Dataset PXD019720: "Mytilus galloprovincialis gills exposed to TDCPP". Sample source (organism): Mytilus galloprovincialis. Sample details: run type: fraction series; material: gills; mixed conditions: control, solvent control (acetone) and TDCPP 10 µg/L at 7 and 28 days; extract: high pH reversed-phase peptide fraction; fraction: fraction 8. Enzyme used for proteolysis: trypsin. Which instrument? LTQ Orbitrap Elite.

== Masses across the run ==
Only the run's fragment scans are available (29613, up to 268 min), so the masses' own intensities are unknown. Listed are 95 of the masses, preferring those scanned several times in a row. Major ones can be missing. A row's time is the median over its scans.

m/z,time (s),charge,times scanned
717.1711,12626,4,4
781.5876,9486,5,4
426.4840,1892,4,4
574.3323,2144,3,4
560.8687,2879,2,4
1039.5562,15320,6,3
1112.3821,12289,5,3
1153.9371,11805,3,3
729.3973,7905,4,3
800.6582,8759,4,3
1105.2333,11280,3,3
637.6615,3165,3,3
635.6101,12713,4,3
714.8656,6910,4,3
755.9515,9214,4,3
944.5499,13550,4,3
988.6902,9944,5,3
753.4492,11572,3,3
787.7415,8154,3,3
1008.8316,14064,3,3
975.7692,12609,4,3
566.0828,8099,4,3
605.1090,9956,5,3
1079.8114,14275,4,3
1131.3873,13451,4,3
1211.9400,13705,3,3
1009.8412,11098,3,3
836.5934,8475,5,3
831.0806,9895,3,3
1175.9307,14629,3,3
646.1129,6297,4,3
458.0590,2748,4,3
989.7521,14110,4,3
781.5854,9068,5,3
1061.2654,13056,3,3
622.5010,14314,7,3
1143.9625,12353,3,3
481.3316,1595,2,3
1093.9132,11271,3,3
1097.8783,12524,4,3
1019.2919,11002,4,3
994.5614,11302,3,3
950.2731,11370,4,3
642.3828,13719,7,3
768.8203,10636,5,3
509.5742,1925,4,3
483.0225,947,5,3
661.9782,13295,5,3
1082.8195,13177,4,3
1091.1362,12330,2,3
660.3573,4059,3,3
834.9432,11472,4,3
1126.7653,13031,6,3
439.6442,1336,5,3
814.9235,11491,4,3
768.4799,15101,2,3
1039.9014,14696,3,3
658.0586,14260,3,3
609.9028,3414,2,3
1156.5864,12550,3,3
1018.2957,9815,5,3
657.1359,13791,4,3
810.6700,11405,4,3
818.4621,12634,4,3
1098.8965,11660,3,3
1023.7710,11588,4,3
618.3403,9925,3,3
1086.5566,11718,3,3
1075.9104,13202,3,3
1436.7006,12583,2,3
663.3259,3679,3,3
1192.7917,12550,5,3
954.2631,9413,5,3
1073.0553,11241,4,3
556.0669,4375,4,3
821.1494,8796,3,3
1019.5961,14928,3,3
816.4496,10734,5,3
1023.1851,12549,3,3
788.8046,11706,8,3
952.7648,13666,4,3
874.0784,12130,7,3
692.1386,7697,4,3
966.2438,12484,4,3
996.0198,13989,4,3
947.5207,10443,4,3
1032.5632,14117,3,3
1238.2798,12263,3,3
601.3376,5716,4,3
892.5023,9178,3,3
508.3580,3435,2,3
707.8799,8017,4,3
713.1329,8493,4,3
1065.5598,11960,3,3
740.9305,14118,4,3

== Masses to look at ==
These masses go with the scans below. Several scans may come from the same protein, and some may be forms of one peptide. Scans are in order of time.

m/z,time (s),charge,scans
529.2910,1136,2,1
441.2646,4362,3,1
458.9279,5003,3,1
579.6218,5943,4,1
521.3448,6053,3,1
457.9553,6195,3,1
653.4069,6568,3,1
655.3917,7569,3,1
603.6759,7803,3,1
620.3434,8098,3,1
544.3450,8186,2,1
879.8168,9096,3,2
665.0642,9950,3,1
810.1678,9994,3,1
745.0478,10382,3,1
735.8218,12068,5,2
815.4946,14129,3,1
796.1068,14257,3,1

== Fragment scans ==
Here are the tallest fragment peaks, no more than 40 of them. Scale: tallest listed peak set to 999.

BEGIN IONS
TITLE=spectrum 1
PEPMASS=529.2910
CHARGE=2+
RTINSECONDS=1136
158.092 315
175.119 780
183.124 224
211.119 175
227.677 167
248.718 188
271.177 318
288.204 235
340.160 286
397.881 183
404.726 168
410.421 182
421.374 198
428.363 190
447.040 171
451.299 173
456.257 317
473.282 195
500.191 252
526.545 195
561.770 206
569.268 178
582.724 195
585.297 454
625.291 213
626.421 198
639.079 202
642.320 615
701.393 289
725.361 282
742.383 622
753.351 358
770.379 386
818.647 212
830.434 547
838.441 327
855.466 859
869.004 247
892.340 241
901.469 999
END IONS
Call: RAEVEGQLR
ID confidence: almost certain, 99%
Protein: Rootletin (MGAL_10B000947, A0A8B6DRF6)
Annotation: 901.469 -> y8+; 175.119 -> y1+; 742.383 -> a7+; 642.320 -> b6+; 830.434 -> y7+; 585.297 -> b5+; 770.379 -> b7+; 753.351 -> b7-NH3+; 271.177 -> y2-NH3+; 456.257 -> b4+; 158.092 -> y1-NH3+; 701.393 -> y6+; 340.160 -> b3-NH3+; 288.204 -> y2+; 625.291 -> b6-NH3+; 473.282 -> y4+; 211.119 -> b2-NH3+

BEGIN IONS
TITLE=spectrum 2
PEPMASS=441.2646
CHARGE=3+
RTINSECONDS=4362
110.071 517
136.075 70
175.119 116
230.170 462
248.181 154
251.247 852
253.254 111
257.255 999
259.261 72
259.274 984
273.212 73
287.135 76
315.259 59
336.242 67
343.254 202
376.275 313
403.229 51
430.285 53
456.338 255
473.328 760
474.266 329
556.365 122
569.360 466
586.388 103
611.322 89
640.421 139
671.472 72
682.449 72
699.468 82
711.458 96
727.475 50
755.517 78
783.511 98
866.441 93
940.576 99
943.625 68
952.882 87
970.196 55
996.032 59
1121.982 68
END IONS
Call: [+229.1629]-LLPSAHAVER
ID confidence: almost certain, 99%
Protein: Acyl-CoA dehydrogenase family member 10 (MGAL_10B017474, A0A8B6GBP5)
Annotation: 110.071 -> imm H; 230.170 -> intact tag; 474.266 -> y4+; 456.338 -> b2+; 343.254 -> b1+; 640.421 -> b4+; 175.119 -> y1+; 711.458 -> b5+; 866.441 -> y8+; 611.322 -> y5+; 287.135 -> y2-NH3+; 315.259 -> a1+; 403.229 -> y3+

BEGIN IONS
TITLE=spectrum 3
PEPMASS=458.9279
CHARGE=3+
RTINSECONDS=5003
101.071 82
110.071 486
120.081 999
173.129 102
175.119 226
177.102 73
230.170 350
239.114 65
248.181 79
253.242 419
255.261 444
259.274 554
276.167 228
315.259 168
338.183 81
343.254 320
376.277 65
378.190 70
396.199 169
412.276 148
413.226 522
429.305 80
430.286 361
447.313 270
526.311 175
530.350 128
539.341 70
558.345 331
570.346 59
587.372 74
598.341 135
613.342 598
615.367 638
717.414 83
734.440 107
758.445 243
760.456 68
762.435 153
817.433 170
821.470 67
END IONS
Call: [+229.1629]-LSQGFSIHTR
ID confidence: almost certain, 99%
Protein: Proteasome subunit beta (MGAL_10B001090, A0A8B6C1U6)
Annotation: 120.081 -> imm F; 615.367 -> b4+; 613.342 -> y5+; 413.226 -> y3+; 110.071 -> imm H; 430.286 -> b2+; 230.170 -> intact tag; 558.345 -> b3+; 343.254 -> b1+; 276.167 -> y2+; 175.119 -> y1+; 526.311 -> y4+; 817.433 -> y7+; 396.199 -> y3-NH3+; 315.259 -> a1+; 762.435 -> b5+; 412.276 -> b2-H2O+; 598.341 -> b4-NH3+; 530.350 -> a3+; 734.440 -> a5+; 101.071 -> imm Q; 338.183 -> internal SIH; 587.372 -> a4+; 239.114 -> internal HT

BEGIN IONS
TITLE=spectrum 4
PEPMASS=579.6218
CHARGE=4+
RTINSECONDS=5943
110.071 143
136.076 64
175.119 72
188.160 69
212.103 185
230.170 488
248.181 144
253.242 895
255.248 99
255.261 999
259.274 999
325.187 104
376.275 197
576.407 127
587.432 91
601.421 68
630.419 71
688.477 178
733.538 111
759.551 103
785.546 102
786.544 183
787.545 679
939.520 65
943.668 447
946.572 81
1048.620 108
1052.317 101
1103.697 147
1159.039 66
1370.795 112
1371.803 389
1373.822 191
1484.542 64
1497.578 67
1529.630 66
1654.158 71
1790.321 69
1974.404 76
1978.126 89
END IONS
Call: [+229.1629]-K[+229.1629]TVPNLTC[+57.0215]PIK[+229.1629]K[+229.1629]
ID confidence: almost certain, 99%
Protein: MD-2-related lipid-recognition domain-containing protein (MGAL_10B057999, A0A8B6HSA5)
Annotation: 787.545 -> b3+; 230.170 -> intact tag; 943.668 -> y4+; 376.275 -> y1+; 688.477 -> b2+; 1103.697 -> y5+; 733.538 -> y2+; 325.187 -> internal PNL; 759.551 -> a3+; 587.432 -> b1+

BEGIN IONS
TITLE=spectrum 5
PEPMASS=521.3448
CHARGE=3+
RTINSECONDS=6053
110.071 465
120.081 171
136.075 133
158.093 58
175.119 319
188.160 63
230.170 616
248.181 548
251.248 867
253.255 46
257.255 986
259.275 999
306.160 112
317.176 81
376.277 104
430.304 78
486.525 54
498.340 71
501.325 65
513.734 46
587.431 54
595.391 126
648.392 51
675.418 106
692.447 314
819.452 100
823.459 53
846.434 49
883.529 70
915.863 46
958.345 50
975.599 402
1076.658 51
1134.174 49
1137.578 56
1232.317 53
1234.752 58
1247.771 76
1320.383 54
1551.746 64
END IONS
Call: [+229.1629]-K[+229.1629]PSVPPPLLR
ID confidence: almost certain, 99%
Protein: CD2-associated protein (MGAL_10B038429, A0A8B6DVJ3)
Annotation: 230.170 -> intact tag; 975.599 -> y9+; 175.119 -> y1+; 692.447 -> y6+; 595.391 -> y5+; 675.418 -> y6-NH3+; 498.340 -> y4+; 158.093 -> y1-NH3+; 587.431 -> b1+

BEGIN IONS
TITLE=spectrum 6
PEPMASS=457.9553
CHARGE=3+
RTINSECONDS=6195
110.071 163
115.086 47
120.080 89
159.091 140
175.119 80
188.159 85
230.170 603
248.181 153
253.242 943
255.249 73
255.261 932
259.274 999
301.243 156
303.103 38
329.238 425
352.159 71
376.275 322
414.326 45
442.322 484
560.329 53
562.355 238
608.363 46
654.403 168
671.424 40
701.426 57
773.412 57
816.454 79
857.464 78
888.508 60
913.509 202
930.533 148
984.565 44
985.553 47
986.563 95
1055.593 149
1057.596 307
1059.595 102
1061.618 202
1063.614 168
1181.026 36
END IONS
Call: [+229.1629]-VIPDRWK[+229.1629]
ID confidence: highly likely, 85%
Protein: RIB43A-like with coiled-coils protein 2 (MGAL_10B031858, A0A8B6FBZ7)
Annotation: 230.170 -> intact tag; 442.322 -> b2+; 329.238 -> b1+; 376.275 -> y1+; 562.355 -> y2+; 913.509 -> y5-NH3+; 654.403 -> b4+; 301.243 -> a1+; 930.533 -> y5+; 159.091 -> imm W; 816.454 -> y4-NH3+; 701.426 -> y3-NH3+; 414.326 -> a2+

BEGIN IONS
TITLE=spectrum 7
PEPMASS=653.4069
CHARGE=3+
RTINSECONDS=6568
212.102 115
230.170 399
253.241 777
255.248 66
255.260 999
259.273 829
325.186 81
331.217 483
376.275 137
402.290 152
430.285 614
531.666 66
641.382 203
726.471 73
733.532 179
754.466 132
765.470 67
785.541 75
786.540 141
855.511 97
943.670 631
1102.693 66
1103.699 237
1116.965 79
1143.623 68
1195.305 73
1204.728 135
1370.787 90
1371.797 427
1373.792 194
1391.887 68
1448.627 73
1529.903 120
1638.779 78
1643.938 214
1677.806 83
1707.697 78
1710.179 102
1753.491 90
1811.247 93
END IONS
Against scan 4, this peptide measures about 357.26 Da lighter. The peaks in common include that scan's y1+, y2+, y4+ and y5+. Moved by the same mass: scan 4's b2+ to 331.217 (b1+ here), b3+ to 430.285 (b2+ here).
Call: [+229.1629]-TVPNLTC[+57.0215]PIK[+229.1629]K[+229.1629]
ID confidence: almost certain, 99%
Protein: MD-2-related lipid-recognition domain-containing protein (MGAL_10B057999, A0A8B6HSA5)
Annotation: 943.670 -> y4+; 430.285 -> b2+; 331.217 -> b1+; 230.170 -> intact tag; 1103.699 -> y5+; 641.382 -> b4+; 733.532 -> y2+; 402.290 -> a2+; 376.275 -> y1+; 754.466 -> b5+; 855.511 -> b6+; 325.186 -> internal PNL; 726.471 -> a5+

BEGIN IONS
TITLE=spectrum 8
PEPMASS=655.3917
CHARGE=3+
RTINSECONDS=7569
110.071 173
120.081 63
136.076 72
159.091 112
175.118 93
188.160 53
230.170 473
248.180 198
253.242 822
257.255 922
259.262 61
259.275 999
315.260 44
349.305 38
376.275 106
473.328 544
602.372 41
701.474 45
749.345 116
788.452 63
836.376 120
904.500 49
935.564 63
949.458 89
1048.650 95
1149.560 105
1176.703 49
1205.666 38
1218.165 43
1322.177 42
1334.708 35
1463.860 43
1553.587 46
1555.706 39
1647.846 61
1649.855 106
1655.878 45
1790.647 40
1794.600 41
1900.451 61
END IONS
Call: [+229.1629]-NK[+229.1629]FSIQWEPK[+229.1629]
ID confidence: almost certain, 99%
Protein: MD-2-related lipid-recognition domain-containing protein (MGAL_10B057999, A0A8B6HSA5)
Annotation: 473.328 -> y2+; 230.170 -> intact tag; 159.091 -> imm W; 376.275 -> y1+; 1048.650 -> b5+; 120.081 -> imm F; 935.564 -> b4+; 788.452 -> y4+; 1176.703 -> b6+; 701.474 -> b2+; 602.372 -> y3+

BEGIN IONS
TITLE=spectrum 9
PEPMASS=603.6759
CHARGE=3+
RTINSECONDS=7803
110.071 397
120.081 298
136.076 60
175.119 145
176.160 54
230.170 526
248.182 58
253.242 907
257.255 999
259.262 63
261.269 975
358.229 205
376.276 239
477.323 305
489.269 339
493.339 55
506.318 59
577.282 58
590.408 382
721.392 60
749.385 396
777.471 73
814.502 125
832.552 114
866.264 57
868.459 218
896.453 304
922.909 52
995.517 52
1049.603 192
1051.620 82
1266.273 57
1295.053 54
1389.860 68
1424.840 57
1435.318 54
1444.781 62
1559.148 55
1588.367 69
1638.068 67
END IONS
Call: [+229.1629]-QMPYFVSHLTK[+229.1629]
ID confidence: almost certain, 99%
Protein: Caspase 3/7-4 (F2XEX2)
Annotation: 230.170 -> intact tag; 110.071 -> imm H; 749.385 -> b4+; 590.408 -> y3+; 489.269 -> b2+; 477.323 -> y2+; 896.453 -> b5+; 120.081 -> imm F; 376.276 -> y1+; 868.459 -> a5+; 358.229 -> b1+; 814.502 -> y5+; 136.076 -> imm Y; 721.392 -> a4+; 995.517 -> b6+

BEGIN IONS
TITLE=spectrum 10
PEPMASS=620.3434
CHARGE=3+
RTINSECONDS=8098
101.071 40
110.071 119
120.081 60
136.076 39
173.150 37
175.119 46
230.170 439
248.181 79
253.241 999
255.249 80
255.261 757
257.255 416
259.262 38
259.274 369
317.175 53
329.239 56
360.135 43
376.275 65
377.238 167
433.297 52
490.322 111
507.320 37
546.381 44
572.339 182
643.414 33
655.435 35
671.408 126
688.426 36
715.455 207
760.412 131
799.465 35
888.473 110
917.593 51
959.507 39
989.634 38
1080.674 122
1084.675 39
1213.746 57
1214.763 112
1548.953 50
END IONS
Call: [+229.1629]-VWGVQTAQC[+57.0215]AQIIR
ID confidence: highly likely, 90%
Protein: Pre-mRNA-processing factor 19 (MGAL_10B061151, A0A8B6DEU6)
Annotation: 230.170 -> intact tag; 572.339 -> b3+; 760.412 -> y6+; 671.408 -> b4+; 888.473 -> y7+; 329.239 -> b1+; 175.119 -> y1+; 101.071 -> imm Q; 959.507 -> y8+; 799.465 -> b5+; 643.414 -> a4+

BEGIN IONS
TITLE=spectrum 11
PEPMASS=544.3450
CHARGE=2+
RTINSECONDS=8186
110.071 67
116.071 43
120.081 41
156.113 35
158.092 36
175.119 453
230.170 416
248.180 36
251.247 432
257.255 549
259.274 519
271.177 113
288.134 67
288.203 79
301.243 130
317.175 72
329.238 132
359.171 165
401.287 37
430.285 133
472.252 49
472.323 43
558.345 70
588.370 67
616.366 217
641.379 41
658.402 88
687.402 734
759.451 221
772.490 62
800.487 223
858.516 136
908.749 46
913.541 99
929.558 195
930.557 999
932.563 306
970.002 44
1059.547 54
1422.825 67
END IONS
Call: [+229.1629]-VTWAIIR
ID confidence: almost certain, 99%
Protein: H(+)-transporting two-sector ATPase (MGAL_10B024598, A0A8B6EUI4)
Annotation: 687.402 -> b4+; 175.119 -> y1+; 230.170 -> intact tag; 800.487 -> b5+; 759.451 -> y6+; 616.366 -> b3+; 359.171 -> internal TWA; 430.285 -> b2+; 329.238 -> b1+; 301.243 -> a1+; 271.177 -> y2-NH3+; 658.402 -> y5+; 288.203 -> y2+; 588.370 -> a3+; 772.490 -> a5+; 472.252 -> internal TWAI; 472.323 -> y4+; 641.379 -> y5-NH3+; 401.287 -> y3+; 158.092 -> y1-NH3+

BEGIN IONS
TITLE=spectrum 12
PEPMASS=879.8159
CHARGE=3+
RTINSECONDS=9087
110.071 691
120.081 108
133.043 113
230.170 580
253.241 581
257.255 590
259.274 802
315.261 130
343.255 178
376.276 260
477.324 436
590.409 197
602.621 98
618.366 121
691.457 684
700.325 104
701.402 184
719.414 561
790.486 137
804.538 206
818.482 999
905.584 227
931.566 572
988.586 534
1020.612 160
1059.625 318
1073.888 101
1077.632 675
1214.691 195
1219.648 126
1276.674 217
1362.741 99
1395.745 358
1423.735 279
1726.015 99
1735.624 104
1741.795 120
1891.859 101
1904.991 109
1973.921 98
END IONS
Call: [+229.1629]-LTSSTVLGAC[+57.0215]GFHGDTLTLTK[+229.1629]
ID confidence: almost certain, 99%
Protein: Proteasome subunit beta (MGAL_10B001090, A0A8B6C1U6)
Annotation: 818.482 -> b6+; 110.071 -> imm H; 691.457 -> y4+; 1077.632 -> y8+; 230.170 -> intact tag; 931.566 -> b7+; 719.414 -> b5+; 988.586 -> b8+; 477.324 -> y2+; 1395.745 -> a12+; 1059.625 -> b9+; 1423.735 -> b12+; 376.276 -> y1+; 905.584 -> y6+; 1276.674 -> b11+; 804.538 -> y5+; 590.409 -> y3+; 1214.691 -> y9+; 701.402 -> b5-H2O+; 343.255 -> b1+; 1020.612 -> y7+; 790.486 -> a6+; 315.261 -> a1+; 1219.648 -> b10+; 618.366 -> b4+; 133.043 -> imm C(cam); 120.081 -> imm F

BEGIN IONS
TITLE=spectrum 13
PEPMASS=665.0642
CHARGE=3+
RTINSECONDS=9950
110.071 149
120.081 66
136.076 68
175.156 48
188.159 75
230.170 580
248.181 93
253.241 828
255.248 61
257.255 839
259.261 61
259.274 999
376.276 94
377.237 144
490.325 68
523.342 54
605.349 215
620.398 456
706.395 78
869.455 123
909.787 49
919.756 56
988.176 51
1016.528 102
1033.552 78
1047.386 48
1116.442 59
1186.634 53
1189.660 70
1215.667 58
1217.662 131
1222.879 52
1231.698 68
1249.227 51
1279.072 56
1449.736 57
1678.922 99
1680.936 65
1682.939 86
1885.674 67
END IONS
Call: [+229.1629]-FIDTYFK[+229.1629]PFK[+229.1629]
ID confidence: almost certain, 99%
Protein: Acetyl-coenzyme A synthetase (MGAL_10B012949, A0A8B6CTX1)
Annotation: 230.170 -> intact tag; 620.398 -> y3+; 605.349 -> b3+; 377.237 -> b1+; 869.455 -> b5+; 1016.528 -> b6+; 376.276 -> y1+; 706.395 -> b4+; 136.076 -> imm Y; 490.325 -> b2+; 120.081 -> imm F; 523.342 -> y2+

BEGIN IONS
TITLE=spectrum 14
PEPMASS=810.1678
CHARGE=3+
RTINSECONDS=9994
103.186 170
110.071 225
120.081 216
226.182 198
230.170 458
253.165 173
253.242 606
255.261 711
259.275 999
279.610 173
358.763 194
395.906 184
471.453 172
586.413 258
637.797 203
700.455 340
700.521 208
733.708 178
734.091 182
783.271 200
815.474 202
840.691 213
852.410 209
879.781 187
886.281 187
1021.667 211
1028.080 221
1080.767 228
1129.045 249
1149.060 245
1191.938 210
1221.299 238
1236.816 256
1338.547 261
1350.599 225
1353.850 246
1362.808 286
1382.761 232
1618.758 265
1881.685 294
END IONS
Call: [+229.1629]-K[+229.1629]IVGGVGLGNIFDGGPIK[+229.1629]
ID confidence: highly likely, 90%
Protein: CD2-associated protein (MGAL_10B038429, A0A8B6DVJ3)
Annotation: 230.170 -> intact tag; 700.455 -> y5+; 586.413 -> y3+; 1353.850 -> b10+; 120.081 -> imm F; 700.521 -> b2+; 815.474 -> y6+

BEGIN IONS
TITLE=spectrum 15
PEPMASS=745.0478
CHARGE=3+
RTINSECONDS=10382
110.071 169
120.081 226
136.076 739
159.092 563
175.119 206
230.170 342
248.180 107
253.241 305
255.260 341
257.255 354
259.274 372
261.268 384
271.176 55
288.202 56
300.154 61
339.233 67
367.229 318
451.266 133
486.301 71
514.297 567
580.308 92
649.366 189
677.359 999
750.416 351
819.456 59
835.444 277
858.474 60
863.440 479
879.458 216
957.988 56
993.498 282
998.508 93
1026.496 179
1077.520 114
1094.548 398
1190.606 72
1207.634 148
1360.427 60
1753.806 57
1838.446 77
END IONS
Call: [+229.1629]-HFYWYLTNEGIEYLR
ID confidence: almost certain, 99%
Protein: Small subunit ribosomal protein S10e (MGAL_10B009147, A0A8B6F519)
Annotation: 677.359 -> b3+; 136.076 -> imm Y; 514.297 -> b2+; 159.092 -> imm W; 863.440 -> b4+; 1094.548 -> y9+; 750.416 -> y6+; 230.170 -> intact tag; 367.229 -> b1+; 993.498 -> y8+; 835.444 -> a4+; 120.081 -> imm F; 879.458 -> y7+; 175.119 -> y1+; 649.366 -> a3+; 1026.496 -> b5+; 110.071 -> imm H; 1207.634 -> y10+; 451.266 -> y3+; 1077.520 -> y9-NH3+; 998.508 -> a5+; 580.308 -> y4+; 1190.606 -> y10-NH3+; 486.301 -> a2+; 339.233 -> a1+; 300.154 -> internal EGI; 288.202 -> y2+; 271.176 -> y2-NH3+

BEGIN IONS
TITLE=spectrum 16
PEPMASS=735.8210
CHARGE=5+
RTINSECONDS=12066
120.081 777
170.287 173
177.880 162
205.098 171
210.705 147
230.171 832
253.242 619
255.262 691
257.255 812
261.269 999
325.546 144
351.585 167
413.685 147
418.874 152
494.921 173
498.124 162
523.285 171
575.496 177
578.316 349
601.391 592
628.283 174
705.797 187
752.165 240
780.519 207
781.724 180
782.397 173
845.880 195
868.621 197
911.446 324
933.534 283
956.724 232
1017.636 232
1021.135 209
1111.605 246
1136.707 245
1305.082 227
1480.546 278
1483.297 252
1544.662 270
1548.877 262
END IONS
Call: [+229.1629]-YANFGEAVDK[+229.1629]PDGLAVFGFFIK[+229.1629]PGAK[+229.1629]
ID confidence: about even, 60%
Protein: Carbonic anhydrase (CAII, A0A0N9FGL8), if the peptide is right
Annotation: 230.171 -> intact tag; 120.081 -> imm F; 601.391 -> y4+; 578.316 -> b3+; 911.446 -> b6+; 782.397 -> b5+

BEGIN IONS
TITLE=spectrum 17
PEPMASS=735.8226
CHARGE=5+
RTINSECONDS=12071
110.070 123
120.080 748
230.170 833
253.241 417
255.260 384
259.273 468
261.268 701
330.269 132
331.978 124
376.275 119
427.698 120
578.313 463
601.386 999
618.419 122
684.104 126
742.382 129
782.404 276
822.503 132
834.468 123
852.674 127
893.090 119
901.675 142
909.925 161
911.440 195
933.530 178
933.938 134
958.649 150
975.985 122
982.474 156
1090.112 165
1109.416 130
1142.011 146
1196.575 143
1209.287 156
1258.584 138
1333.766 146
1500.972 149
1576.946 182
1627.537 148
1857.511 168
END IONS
Call: [+229.1629]-YANFGEAVDK[+229.1629]PDGLAVFGFFIK[+229.1629]PGAK[+229.1629]
ID confidence: highly likely, 90%
Protein: Carbonic anhydrase (CAII, A0A0N9FGL8)
Annotation: 601.386 -> y4+; 230.170 -> intact tag; 120.080 -> imm F; 578.313 -> b3+; 782.404 -> b5+; 911.440 -> b6+; 982.474 -> b7+; 958.649 -> y5+; 1196.575 -> b9+; 618.419 -> internal FIK[+229.1629]; 376.275 -> y1+

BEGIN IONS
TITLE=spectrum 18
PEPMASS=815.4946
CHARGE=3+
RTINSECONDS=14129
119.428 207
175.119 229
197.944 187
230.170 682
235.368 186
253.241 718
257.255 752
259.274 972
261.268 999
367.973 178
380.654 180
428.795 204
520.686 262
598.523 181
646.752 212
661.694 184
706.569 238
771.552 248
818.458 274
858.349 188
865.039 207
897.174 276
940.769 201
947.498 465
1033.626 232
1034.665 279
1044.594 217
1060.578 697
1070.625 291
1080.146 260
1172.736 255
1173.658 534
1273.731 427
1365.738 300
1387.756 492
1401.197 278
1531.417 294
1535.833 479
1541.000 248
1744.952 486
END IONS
Call: [+229.1629]-LK[+229.1629]PLFDVIIESC[+57.0215]LLGIR
ID confidence: almost certain, 99%
Protein: Acyl-CoA dehydrogenase family member 10 (MGAL_10B017474, A0A8B6GBP5)
Annotation: 1060.578 -> y9+; 230.170 -> intact tag; 1173.658 -> y10+; 1387.756 -> y12+; 1744.952 -> y15+; 947.498 -> y8+; 1070.625 -> b15-NH3++; 818.458 -> y7+; 1172.736 -> b6+; 175.119 -> y1+

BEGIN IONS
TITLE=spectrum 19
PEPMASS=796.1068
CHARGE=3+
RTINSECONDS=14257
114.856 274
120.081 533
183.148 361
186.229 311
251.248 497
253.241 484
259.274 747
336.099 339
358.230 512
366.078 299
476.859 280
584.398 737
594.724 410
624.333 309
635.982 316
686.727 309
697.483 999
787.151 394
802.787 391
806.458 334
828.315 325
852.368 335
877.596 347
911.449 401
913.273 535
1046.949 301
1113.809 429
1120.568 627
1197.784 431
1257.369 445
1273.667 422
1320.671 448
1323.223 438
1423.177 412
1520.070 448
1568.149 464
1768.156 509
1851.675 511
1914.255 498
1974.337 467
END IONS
Call: [+229.1629]-QILLYSATFPLTVEQFMR
ID confidence: about even, 60%
Protein: RNA helicase (MGAL_10B063379, A0A126Q9D7), if the peptide is right
Annotation: 697.483 -> b4+; 584.398 -> b3+; 1120.568 -> y9+; 120.081 -> imm F; 358.230 -> b1+

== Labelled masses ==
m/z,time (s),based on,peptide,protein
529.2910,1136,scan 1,RAEVEGQLR,Rootletin (A0A8B6DRF6)
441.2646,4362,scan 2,[+229.1629]-LLPSAHAVER,Acyl-CoA dehydrogenase family member 10 (A0A8B6GBP5)
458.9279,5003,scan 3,[+229.1629]-LSQGFSIHTR,Proteasome subunit beta (A0A8B6C1U6)
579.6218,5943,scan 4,[+229.1629]-K[+229.1629]TVPNLTC[+57.0215]PIK[+229.1629]K[+229.1629],MD-2-related lipid-recognition domain-containing protein (A0A8B6HSA5)
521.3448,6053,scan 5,[+229.1629]-K[+229.1629]PSVPPPLLR,CD2-associated protein (A0A8B6DVJ3)
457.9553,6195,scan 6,[+229.1629]-VIPDRWK[+229.1629],RIB43A-like with coiled-coils protein 2 (A0A8B6FBZ7)
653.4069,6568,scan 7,[+229.1629]-TVPNLTC[+57.0215]PIK[+229.1629]K[+229.1629],MD-2-related lipid-recognition domain-containing protein (A0A8B6HSA5)
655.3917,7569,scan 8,[+229.1629]-NK[+229.1629]FSIQWEPK[+229.1629],MD-2-related lipid-recognition domain-containing protein (A0A8B6HSA5)
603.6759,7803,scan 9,[+229.1629]-QMPYFVSHLTK[+229.1629],Caspase 3/7-4 (F2XEX2)
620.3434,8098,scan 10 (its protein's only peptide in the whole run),[+229.1629]-VWGVQTAQC[+57.0215]AQIIR,Pre-mRNA-processing factor 19 (A0A8B6DEU6) (rests on one peptide)
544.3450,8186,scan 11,[+229.1629]-VTWAIIR,H(+)-transporting two-sector ATPase (A0A8B6EUI4)
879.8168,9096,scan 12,[+229.1629]-LTSSTVLGAC[+57.0215]GFHGDTLTLTK[+229.1629],Proteasome subunit beta (A0A8B6C1U6)
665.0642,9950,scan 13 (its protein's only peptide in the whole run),[+229.1629]-FIDTYFK[+229.1629]PFK[+229.1629],Acetyl-coenzyme A synthetase (A0A8B6CTX1) (rests on one peptide)
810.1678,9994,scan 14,[+229.1629]-K[+229.1629]IVGGVGLGNIFDGGPIK[+229.1629],CD2-associated protein (A0A8B6DVJ3)
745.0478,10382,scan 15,[+229.1629]-HFYWYLTNEGIEYLR,Small subunit ribosomal protein S10e (A0A8B6F519)
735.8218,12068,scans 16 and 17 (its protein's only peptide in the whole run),[+229.1629]-YANFGEAVDK[+229.1629]PDGLAVFGFFIK[+229.1629]PGAK[+229.1629],CAII (rests on one peptide)
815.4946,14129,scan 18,[+229.1629]-LK[+229.1629]PLFDVIIESC[+57.0215]LLGIR,Acyl-CoA dehydrogenase family member 10 (A0A8B6GBP5)
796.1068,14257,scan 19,[+229.1629]-QILLYSATFPLTVEQFMR (uncertain),"RNA helicase (A0A126Q9D7), if the peptide is right"

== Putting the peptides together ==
- Scans 2 and 18: 2 peptides of Acyl-CoA dehydrogenase family member 10 (MGAL_10B017474, A0A8B6GBP5). These scans cover residues 167-183 and 316-325 of its 567 residues.
- Scans 3 and 12: 2 peptides of Proteasome subunit beta (MGAL_10B001090, A0A8B6C1U6). These scans cover residues 49-58 and 66-86 of its 233 residues.
- Scans 4, 7 and 8: 3 peptides of MD-2-related lipid-recognition domain-containing protein (MGAL_10B057999, A0A8B6HSA5). These scans cover residues 257-266 and 319-330 of its 376 residues.
- Scans 5 and 14: 2 peptides of CD2-associated protein (MGAL_10B038429, A0A8B6DVJ3). These scans cover residues 1109-1126 and 1282-1291 of its 1492 residues.